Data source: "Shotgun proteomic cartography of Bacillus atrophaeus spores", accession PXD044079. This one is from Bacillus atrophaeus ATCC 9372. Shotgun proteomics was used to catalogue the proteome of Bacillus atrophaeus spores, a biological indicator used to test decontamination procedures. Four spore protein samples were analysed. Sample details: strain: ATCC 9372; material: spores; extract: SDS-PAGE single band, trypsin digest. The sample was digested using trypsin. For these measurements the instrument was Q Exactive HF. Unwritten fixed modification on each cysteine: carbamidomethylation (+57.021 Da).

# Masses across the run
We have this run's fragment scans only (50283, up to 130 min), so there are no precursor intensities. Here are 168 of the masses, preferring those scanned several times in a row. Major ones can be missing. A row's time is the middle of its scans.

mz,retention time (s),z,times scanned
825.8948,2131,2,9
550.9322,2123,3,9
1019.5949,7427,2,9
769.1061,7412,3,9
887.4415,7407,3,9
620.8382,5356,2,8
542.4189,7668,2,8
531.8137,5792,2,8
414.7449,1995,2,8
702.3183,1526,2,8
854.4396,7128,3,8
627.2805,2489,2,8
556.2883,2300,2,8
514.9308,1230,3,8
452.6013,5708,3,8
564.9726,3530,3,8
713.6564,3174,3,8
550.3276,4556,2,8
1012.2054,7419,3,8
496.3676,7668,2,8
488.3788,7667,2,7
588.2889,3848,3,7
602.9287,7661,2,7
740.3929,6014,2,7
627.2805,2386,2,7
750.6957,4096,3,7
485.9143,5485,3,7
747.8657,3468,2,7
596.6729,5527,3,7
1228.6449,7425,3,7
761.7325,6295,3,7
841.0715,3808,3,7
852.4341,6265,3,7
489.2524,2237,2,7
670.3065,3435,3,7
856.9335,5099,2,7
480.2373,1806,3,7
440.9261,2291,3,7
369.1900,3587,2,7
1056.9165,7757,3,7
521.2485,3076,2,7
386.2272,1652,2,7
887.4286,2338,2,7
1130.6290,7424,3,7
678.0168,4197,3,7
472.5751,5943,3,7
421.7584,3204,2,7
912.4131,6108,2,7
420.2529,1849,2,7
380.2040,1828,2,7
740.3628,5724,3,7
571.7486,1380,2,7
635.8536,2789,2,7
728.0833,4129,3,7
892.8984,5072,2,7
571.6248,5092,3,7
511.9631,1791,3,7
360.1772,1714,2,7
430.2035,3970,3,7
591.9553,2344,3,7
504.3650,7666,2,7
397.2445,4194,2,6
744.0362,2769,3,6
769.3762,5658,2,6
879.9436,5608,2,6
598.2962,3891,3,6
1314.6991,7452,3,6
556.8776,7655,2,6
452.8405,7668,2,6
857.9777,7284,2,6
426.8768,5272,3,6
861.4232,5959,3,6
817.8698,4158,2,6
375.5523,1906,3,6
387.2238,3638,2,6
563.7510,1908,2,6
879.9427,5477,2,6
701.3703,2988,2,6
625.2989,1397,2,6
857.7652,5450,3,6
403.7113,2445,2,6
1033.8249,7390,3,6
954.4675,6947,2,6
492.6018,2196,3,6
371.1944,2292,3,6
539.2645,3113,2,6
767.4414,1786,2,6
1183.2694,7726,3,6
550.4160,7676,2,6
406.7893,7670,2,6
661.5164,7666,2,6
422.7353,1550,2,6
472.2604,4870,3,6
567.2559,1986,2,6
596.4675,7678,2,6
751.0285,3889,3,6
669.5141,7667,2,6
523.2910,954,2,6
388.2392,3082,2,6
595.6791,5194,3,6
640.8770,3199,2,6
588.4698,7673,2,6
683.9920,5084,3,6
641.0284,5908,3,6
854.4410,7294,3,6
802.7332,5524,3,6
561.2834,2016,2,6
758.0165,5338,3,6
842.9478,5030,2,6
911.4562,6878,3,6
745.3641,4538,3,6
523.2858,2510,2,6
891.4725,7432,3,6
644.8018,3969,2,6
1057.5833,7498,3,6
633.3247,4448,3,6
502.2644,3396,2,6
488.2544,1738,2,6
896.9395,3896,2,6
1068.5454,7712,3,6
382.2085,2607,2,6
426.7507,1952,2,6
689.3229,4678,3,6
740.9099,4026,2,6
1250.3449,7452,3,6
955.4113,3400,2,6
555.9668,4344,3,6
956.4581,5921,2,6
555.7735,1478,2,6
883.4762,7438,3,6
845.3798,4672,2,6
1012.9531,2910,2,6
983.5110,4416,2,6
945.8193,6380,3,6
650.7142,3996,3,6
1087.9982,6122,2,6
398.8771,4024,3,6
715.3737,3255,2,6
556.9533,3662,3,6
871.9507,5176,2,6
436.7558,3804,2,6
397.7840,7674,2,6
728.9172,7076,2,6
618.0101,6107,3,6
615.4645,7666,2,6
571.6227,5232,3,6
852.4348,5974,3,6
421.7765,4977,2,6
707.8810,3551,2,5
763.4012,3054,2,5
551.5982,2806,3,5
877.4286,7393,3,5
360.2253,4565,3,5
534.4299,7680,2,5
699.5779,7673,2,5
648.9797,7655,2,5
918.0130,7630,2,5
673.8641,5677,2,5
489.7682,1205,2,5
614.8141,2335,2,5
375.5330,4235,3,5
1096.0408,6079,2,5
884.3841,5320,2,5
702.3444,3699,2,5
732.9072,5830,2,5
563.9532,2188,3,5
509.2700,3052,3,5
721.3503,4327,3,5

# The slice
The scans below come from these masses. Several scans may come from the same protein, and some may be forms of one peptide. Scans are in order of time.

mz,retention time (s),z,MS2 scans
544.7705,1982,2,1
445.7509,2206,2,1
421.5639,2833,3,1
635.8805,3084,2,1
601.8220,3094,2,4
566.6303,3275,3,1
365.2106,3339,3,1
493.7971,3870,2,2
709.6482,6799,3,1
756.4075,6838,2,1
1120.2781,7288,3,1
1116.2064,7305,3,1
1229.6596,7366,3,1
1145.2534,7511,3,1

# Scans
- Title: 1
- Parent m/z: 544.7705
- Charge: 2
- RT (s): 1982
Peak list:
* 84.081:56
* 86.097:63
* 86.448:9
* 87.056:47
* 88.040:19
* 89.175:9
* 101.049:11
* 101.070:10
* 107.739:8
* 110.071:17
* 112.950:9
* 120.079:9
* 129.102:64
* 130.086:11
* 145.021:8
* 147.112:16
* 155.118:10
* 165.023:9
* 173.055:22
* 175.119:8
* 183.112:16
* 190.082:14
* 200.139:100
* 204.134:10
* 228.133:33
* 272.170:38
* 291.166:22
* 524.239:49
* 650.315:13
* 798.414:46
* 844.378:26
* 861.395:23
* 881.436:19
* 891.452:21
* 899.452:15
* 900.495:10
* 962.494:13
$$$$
Fragment matches: {"190.082": "y2+", "861.395": "y8+", "228.133": "b2+", "798.414": "b7+", "899.452": "b8+", "173.055": "y2-NH3+", "844.378": "y8-NH3+", "881.436": "b8-H2O+", "87.056": "a1+", "200.139": "a2+", "86.097": "Imm-L/I", "88.040": "Imm-D"}
Suggested sequence: NLIRGEDTNG 90%
Source protein: Methylglyoxal synthase (mgsA, A0ABM5LYA9)

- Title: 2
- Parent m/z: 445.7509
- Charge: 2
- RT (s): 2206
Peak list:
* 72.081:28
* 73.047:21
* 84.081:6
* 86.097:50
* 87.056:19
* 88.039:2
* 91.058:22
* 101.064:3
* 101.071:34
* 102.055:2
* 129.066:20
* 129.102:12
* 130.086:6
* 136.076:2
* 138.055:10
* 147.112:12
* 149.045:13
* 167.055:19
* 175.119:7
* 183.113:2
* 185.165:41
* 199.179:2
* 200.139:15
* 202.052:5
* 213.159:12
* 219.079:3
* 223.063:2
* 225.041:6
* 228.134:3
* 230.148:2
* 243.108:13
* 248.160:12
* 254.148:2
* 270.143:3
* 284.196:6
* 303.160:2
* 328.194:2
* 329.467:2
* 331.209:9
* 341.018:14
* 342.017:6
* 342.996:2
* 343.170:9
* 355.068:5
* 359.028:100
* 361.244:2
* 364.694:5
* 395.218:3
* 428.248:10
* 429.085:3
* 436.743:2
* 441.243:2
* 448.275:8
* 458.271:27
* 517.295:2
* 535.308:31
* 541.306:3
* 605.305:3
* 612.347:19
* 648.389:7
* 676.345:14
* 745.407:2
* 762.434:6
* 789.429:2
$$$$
Fragment matches: {"147.112": "y1+", "248.160": "y2+", "361.244": "y3+", "448.275": "y4+", "535.308": "y5+", "648.389": "y6+", "762.434": "y7+", "129.066": "b2+", "243.108": "b3+", "129.102": "y1-H2O+", "130.086": "y1-NH3+", "230.148": "y2-H2O+", "517.295": "y5-H2O+", "745.407": "y7-NH3+", "101.071": "a2+", "436.743": "precursor-H2O++", "84.081": "Imm-K-NH3", "86.097": "Imm-L/I", "87.056": "Imm-N"}
Suggested sequence: GANISSITK 99%
Source protein: Polyisoprenyl-teichoic acid--peptidoglycan teichoic acid transferase TagU (tagU, A0ABM5M1T4)
Likely also present: VIAM[Oxidation]PSVR (2+, m/z 444.75): y1+ 175.119, b2+ 213.159, b3+ 284.196, y4+ 458.271, y5+ 605.305, y6+ 676.345, y7+ 789.429

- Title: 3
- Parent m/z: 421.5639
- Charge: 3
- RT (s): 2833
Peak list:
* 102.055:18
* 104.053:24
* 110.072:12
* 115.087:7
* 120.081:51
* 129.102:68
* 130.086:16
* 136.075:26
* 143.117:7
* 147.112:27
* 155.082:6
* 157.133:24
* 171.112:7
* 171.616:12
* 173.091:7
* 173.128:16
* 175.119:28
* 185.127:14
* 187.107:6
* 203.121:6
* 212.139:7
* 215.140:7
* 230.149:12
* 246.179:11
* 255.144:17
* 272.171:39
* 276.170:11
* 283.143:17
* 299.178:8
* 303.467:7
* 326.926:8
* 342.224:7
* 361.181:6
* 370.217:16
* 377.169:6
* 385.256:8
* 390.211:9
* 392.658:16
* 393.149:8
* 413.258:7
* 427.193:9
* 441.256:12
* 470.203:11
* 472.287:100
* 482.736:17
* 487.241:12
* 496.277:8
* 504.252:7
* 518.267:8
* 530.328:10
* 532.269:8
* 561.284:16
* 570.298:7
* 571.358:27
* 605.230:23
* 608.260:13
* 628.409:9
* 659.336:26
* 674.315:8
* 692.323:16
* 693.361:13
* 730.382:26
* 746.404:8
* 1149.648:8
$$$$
Fragment matches: {"175.119": "y1+", "272.171": "y2+", "385.256": "y3+", "472.287": "y4+", "571.358": "y5+", "230.149": "b2+", "561.284": "b5+", "692.323": "b6+", "255.144": "y2-NH3+", "212.139": "b2-H2O+", "674.315": "b6-H2O+", "102.055": "Imm-E", "104.053": "Imm-M"}
Suggested sequence: TKTTEMVSIPR 99%
Source protein: Polyisoprenyl-teichoic acid--peptidoglycan teichoic acid transferase TagU (tagU, A0ABM5M1T4)

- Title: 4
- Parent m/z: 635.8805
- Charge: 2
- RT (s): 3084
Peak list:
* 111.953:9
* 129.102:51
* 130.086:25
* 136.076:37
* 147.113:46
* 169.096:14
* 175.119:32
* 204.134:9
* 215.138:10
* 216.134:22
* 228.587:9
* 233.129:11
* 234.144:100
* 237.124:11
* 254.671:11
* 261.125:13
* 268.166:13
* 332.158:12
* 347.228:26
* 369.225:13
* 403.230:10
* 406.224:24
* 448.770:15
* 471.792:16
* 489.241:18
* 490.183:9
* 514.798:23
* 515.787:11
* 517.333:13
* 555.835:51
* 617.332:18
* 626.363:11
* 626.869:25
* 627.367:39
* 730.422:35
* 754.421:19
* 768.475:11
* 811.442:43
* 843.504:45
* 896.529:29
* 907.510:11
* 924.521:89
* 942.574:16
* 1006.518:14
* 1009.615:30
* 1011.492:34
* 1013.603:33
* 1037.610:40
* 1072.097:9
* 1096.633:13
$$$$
Fragment matches: {"147.113": "y1+", "234.144": "y2+", "347.228": "y3+", "517.333": "y5+", "754.421": "b6+", "811.442": "b7+", "406.224": "b7++", "924.521": "b8+", "1037.610": "b9+", "129.102": "y1-H2O+", "130.086": "y1-NH3+", "216.134": "y2-H2O+", "896.529": "a8+", "1009.615": "a9+", "626.869": "precursor-H2O++", "627.367": "precursor-NH3++"}
Suggested sequence: QRQVIEGIISK 98%
Source protein: Polyisoprenyl-teichoic acid--peptidoglycan teichoic acid transferase TagU (tagU, A0ABM5M1T4)

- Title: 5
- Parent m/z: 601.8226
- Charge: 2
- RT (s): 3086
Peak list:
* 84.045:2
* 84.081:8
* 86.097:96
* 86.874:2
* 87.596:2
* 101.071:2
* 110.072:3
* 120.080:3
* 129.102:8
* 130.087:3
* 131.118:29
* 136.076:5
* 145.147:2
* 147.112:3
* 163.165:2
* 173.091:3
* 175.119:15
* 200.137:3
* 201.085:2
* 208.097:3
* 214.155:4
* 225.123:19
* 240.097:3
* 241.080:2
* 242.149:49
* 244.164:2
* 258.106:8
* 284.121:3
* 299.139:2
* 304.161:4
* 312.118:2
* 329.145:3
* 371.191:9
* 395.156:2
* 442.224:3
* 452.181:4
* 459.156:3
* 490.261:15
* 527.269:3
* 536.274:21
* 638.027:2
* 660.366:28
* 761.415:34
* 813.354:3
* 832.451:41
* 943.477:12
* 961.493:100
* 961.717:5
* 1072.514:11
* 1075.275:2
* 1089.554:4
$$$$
Fragment matches: {"175.119": "y1+", "304.161": "y2+", "490.261": "y4+", "660.366": "y6+", "761.415": "y7+", "832.451": "y8+", "961.493": "y9+", "1089.554": "y10+", "242.149": "b2+", "371.191": "b3+", "943.477": "y9-H2O+", "536.274": "y10-H2O++", "225.123": "b2-NH3+", "214.155": "a2+", "173.091": "internal AT", "201.085": "internal EA", "240.097": "internal QE-H2O", "258.106": "internal QE", "329.145": "internal QEA", "84.045": "Imm-E-H2O", "86.097": "Imm-L/I", "101.071": "Imm-Q"}
Suggested sequence: IQEATGLSVER 99%
Source protein: Methylglyoxal synthase (mgsA, A0ABM5LYA9)

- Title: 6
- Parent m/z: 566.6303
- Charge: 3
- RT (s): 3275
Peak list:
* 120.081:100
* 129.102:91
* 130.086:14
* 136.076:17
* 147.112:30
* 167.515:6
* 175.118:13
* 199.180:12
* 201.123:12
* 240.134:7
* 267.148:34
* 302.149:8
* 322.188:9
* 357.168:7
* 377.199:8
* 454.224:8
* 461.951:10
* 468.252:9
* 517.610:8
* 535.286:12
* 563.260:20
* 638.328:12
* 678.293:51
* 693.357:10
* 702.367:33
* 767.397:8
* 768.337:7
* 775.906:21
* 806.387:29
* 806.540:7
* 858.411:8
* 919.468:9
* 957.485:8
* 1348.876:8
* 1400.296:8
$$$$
Fragment matches: {"147.112": "y1+", "377.199": "y3+", "563.260": "y5+", "678.293": "y6+", "806.387": "y7+", "919.468": "y8+", "638.328": "y11++", "702.367": "y12++", "775.906": "y13++", "129.102": "y1-H2O+", "130.086": "y1-NH3+", "693.357": "y12-H2O++", "267.148": "a2+", "120.081": "Imm-F"}
Suggested sequence: FFKENLLKN[Deamidated]GETEK 99%
Source protein: Pur operon repressor (BATR1942_18845, A0ABM5M3S4)

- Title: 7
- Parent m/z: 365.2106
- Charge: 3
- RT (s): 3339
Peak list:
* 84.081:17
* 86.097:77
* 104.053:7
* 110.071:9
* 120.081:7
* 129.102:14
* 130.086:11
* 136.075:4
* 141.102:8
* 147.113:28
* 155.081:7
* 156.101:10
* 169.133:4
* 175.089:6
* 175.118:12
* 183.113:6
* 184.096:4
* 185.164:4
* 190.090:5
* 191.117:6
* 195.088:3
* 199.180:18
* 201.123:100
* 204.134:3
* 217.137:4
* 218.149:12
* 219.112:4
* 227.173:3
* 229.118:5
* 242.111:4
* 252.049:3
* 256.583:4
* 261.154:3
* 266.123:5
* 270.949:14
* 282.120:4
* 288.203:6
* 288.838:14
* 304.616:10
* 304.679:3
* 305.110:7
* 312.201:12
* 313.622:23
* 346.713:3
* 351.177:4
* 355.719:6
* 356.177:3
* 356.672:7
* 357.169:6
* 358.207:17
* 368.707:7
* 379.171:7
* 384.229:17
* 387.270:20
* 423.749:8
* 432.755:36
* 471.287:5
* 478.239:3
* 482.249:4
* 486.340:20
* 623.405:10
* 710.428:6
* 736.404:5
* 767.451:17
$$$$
Fragment matches: {"147.113": "y1+", "204.134": "y2+", "261.154": "y3+", "358.207": "y4+", "471.287": "y5+", "304.679": "y6++", "227.173": "b2+", "736.404": "b7+", "368.707": "b7++", "129.102": "y1-H2O+", "130.086": "y1-NH3+", "482.249": "y10-NH3++", "199.180": "a2+", "266.123": "internal AGH", "84.081": "Imm-K-NH3", "86.097": "Imm-L/I", "104.053": "Imm-M", "110.071": "Imm-H"}
Suggested sequence: LLMAGHLPGGK 95%
Source protein: DUF1806 family protein (BATR1942_08410, A0ABM5LXI9)
Likely also present: DIPGSHVVIR (3+, m/z 364.88): y1+ 175.118, b2+ 229.118, y2+ 288.203, y3+ 387.270, y4+ 486.340, y6+ 710.428, y7+ 767.451

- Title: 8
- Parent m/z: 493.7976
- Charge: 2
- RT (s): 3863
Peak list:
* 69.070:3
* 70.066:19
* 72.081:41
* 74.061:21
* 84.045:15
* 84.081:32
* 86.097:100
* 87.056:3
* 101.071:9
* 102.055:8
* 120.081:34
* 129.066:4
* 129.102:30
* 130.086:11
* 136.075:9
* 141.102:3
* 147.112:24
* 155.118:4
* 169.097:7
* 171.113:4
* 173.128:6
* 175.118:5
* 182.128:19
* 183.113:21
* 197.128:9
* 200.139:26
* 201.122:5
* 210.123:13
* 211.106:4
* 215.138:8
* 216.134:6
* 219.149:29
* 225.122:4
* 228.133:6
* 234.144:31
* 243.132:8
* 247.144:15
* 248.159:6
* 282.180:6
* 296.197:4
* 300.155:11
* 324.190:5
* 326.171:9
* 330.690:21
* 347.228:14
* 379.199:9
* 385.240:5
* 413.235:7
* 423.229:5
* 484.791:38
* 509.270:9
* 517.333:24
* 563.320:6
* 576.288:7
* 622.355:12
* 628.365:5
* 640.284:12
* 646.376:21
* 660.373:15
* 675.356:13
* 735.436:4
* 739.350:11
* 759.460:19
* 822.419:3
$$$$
Against scan 4, this peptide measures about 284.17 Da lighter. The peaks in common include scan 4's y1+, y2+, y3+ and y5+.
Fragment matches: {"147.112": "y1+", "234.144": "y2+", "347.228": "y3+", "517.333": "y5+", "646.376": "y6+", "759.460": "y7+", "228.133": "b2+", "129.102": "y1-H2O+", "130.086": "y1-NH3+", "216.134": "y2-H2O+", "628.365": "y6-H2O+", "210.123": "b2-H2O+", "211.106": "b2-NH3+", "324.190": "b3-NH3+", "509.270": "b5-H2O+", "622.355": "b6-H2O+", "735.436": "b7-H2O+", "101.071": "a1+", "200.139": "a2+", "484.791": "precursor-H2O++", "171.113": "internal GI", "173.128": "internal IS-CO", "183.113": "internal IS-H2O", "201.122": "internal IS", "215.138": "internal IE-CO", "225.122": "internal IE-H2O", "243.132": "internal IE", "300.155": "internal IEG", "413.235": "internal IEGI", "72.081": "Imm-V", "84.045": "Imm-E-H2O", "84.081": "Imm-K-NH3", "86.097": "Imm-L/I", "102.055": "Imm-E"}
Suggested sequence: QVIEGIISK 99%
Source protein: Polyisoprenyl-teichoic acid--peptidoglycan teichoic acid transferase TagU (tagU, A0ABM5M1T4)

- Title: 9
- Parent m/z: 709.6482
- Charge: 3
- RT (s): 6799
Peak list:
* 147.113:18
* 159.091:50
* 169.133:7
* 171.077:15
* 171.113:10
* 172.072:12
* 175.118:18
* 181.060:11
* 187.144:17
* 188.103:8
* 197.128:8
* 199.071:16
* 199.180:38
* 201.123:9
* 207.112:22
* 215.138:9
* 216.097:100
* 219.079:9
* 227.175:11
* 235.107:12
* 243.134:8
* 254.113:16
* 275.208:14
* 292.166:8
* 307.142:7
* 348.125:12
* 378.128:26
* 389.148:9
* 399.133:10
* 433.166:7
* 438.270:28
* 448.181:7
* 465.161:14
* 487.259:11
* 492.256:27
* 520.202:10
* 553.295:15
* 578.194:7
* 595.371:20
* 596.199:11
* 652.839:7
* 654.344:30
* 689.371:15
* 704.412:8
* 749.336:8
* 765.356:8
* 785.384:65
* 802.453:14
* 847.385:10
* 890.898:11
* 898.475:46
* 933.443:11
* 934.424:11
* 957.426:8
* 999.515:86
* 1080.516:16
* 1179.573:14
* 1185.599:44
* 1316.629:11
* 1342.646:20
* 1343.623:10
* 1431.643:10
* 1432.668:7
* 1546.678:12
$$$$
Fragment matches: {"147.113": "y1+", "275.208": "y2+", "438.270": "y3+", "553.295": "y4+", "654.344": "y5+", "785.384": "y6+", "898.475": "y7+", "999.515": "y8+", "1185.599": "y9+", "1316.629": "y10+", "1431.643": "y11+", "1546.678": "y12+", "847.385": "y13++", "890.898": "y14++", "216.097": "b2+", "199.071": "b2-NH3+", "188.103": "a2+", "187.144": "internal TI-CO", "197.128": "internal TI-H2O", "207.112": "internal SF-CO", "215.138": "internal TI", "219.079": "internal MS", "235.107": "internal SF", "292.166": "internal YK", "378.128": "internal FDD", "465.161": "internal SFDD", "159.091": "Imm-W"}
Suggested sequence: TNMSFDDMWTIMTDYKK 99%
Source protein: Polyisoprenyl-teichoic acid--peptidoglycan teichoic acid transferase TagU (tagU, A0ABM5M1T4)

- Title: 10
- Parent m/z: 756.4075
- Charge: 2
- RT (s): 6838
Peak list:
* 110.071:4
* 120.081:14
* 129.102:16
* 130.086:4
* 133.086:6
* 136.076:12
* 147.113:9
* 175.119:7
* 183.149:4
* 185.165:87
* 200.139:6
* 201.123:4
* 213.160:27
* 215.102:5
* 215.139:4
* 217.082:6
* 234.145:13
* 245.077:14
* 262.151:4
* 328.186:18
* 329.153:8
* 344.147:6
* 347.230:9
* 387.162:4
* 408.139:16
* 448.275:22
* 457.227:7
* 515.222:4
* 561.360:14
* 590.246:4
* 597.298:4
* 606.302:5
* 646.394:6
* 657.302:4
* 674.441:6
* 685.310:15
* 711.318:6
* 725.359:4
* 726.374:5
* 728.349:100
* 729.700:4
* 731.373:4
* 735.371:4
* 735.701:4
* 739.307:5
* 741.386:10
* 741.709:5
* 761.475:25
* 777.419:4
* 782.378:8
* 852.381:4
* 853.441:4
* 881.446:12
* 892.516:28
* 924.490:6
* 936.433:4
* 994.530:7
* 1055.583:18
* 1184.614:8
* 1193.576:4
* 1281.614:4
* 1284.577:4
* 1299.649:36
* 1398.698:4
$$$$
Fragment matches: {"147.113": "y1+", "234.145": "y2+", "347.230": "y3+", "448.275": "y4+", "561.360": "y5+", "674.441": "y6+", "761.475": "y7+", "892.516": "y8+", "1055.583": "y9+", "1184.614": "y10+", "1299.649": "y11+", "213.160": "b2+", "328.186": "b3+", "457.227": "b4+", "129.102": "y1-H2O+", "130.086": "y1-NH3+", "185.165": "a2+", "201.123": "internal SL", "215.102": "internal VD", "215.139": "internal LT", "217.082": "internal DE-CO", "245.077": "internal DE", "344.147": "internal VDE", "408.139": "internal DEY", "136.076": "Imm-Y"}
Suggested sequence: LVDEYMSLLTLSK 99%
Source protein: Pur operon repressor (BATR1942_18845, A0ABM5M3S4)

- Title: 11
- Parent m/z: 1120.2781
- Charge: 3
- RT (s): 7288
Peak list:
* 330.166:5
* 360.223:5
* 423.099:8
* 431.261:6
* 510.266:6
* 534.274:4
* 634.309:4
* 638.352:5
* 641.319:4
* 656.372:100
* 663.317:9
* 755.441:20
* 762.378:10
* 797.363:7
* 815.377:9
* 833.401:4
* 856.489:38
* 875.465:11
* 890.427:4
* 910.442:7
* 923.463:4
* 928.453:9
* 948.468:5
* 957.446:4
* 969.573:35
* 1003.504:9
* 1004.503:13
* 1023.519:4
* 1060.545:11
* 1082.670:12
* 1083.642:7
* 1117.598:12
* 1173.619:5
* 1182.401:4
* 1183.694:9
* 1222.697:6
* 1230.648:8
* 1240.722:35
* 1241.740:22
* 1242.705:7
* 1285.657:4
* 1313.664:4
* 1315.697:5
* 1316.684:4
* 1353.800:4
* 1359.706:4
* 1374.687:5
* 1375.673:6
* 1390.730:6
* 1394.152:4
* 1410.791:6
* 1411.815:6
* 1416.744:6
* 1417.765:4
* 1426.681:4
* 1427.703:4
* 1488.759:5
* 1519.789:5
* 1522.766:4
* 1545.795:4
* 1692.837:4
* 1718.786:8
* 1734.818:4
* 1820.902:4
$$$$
Fragment matches: {"360.223": "y4+", "431.261": "y5+", "656.372": "y8+", "755.441": "y9+", "856.489": "y10+", "969.573": "y11+", "1082.670": "y12+", "1183.694": "y13+", "1240.722": "y14+", "1353.800": "y15+", "833.401": "b8+", "1315.697": "b12+", "1416.744": "b13+", "1692.837": "b15+", "1820.902": "b16+", "1003.504": "b18++", "1222.697": "y14-H2O+", "815.377": "b8-H2O+", "928.453": "b9-H2O+", "1545.795": "b14-H2O+", "1519.789": "b30-H2O++", "330.166": "internal ISE"}
Suggested sequence: SSISEDLTIIKQTFEQQGIGTLLTVPGAAGGVK 90%
Source protein: Pur operon repressor (BATR1942_18845, A0ABM5M3S4)
Likely also present: CDM[Oxidation]VDDEELLELVEMEVR (2+, m/z 1120.49): b3+ 423.099, y6+ 762.378, y7+ 875.465, y8+ 1004.503, y11+ 1359.706, y12+ 1488.759

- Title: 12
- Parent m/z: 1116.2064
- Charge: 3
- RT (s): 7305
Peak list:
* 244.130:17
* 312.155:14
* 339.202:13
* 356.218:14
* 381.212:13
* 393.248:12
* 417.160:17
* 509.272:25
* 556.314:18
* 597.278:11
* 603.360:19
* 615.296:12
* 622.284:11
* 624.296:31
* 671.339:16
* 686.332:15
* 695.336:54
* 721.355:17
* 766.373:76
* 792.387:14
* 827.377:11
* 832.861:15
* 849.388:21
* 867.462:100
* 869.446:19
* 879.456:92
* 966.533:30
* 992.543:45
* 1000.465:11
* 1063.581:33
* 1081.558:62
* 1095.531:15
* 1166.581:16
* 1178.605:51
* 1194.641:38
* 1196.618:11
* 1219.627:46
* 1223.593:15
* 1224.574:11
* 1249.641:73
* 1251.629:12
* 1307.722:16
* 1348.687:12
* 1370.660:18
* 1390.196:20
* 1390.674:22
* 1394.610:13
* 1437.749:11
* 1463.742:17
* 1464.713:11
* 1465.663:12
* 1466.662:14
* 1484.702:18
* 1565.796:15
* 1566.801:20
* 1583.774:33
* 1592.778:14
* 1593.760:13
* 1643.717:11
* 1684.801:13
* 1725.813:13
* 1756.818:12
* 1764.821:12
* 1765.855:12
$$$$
Fragment matches: {"393.248": "y3+", "556.314": "y4+", "671.339": "y5+", "867.462": "y7+", "966.533": "y8+", "1081.558": "y9+", "1194.641": "y10+", "1307.722": "y11+", "1565.796": "y13+", "615.296": "b5+", "686.332": "b6+", "849.388": "b7+", "1394.610": "b13+", "1465.663": "b14+", "597.278": "b5-H2O+", "832.861": "b16-NH3++", "312.155": "internal DVP", "356.218": "internal ELL", "622.284": "internal PVDYF", "721.355": "internal PVDYFV", "1466.662": "b14+ M+1", "1566.801": "y13+ M+1"}
Suggested sequence: INHSYAYGGTQMAADTVEELLDVPVDYFVK selected as M+1 90%
Source protein: Polyisoprenyl-teichoic acid--peptidoglycan teichoic acid transferase TagU (tagU, A0ABM5M1T4)

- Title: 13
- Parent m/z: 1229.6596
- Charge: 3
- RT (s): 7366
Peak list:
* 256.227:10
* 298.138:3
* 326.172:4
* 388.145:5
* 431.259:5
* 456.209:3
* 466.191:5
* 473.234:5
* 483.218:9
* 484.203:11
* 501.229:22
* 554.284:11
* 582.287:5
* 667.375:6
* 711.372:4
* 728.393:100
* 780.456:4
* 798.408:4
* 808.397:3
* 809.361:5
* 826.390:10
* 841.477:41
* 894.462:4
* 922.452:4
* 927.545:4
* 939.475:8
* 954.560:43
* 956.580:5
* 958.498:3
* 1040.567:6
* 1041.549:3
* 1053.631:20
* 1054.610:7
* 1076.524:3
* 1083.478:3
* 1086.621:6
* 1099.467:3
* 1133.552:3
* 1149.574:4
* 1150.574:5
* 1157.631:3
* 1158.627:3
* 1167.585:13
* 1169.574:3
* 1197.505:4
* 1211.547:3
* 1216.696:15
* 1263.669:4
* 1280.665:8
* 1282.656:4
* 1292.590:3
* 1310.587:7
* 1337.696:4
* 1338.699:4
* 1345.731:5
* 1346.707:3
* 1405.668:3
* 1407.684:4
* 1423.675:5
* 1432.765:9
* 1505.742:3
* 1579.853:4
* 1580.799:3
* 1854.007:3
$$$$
Fragment matches: no ion series assigned
Suggested sequence: unknown

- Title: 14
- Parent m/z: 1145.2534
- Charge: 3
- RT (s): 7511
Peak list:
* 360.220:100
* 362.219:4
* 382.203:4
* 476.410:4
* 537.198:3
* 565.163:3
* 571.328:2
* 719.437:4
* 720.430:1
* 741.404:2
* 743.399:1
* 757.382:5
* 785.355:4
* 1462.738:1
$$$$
Fragment matches: no ion series assigned
Suggested sequence: not identified

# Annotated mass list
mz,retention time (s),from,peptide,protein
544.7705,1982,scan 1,NLIRGEDTNG,mgsA
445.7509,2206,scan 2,GANISSITK,tagU
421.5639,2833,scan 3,TKTTEMVSIPR,tagU
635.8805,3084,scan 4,QRQVIEGIISK,tagU
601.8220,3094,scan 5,IQEATGLSVER,mgsA
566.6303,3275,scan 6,FFKENLLKN[Deamidated]GETEK,Pur operon repressor (A0ABM5M3S4)
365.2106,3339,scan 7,LLMAGHLPGGK,DUF1806 family protein (A0ABM5LXI9)
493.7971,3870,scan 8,QVIEGIISK,tagU
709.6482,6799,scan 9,TNMSFDDMWTIMTDYKK,tagU
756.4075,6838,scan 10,LVDEYMSLLTLSK,Pur operon repressor (A0ABM5M3S4)
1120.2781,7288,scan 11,SSISEDLTIIKQTFEQQGIGTLLTVPGAAGGVK,Pur operon repressor (A0ABM5M3S4)
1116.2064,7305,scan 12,INHSYAYGGTQMAADTVEELLDVPVDYFVK selected as M+1,tagU
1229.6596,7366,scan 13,unlabelled,-
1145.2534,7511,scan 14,unlabelled,-

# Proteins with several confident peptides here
- Scans 1 and 5: 2 peptides of Methylglyoxal synthase (mgsA, A0ABM5LYA9). These scans cover residues 41-51 and 128-137 of its 137 residues.
- Scans 2, 3, 4, 8, 9 and 12: 6 peptides of Polyisoprenyl-teichoic acid--peptidoglycan teichoic acid transferase TagU (tagU, A0ABM5M1T4). These scans cover residues 96-106, 121-150, 214-233 and 247-263 of its 305 residues.
- Scans 6, 10 and 11: 3 peptides of Pur operon repressor (BATR1942_18845, A0ABM5M3S4). These scans cover residues 38-70, 242-254 and 272-285 of its 285 residues.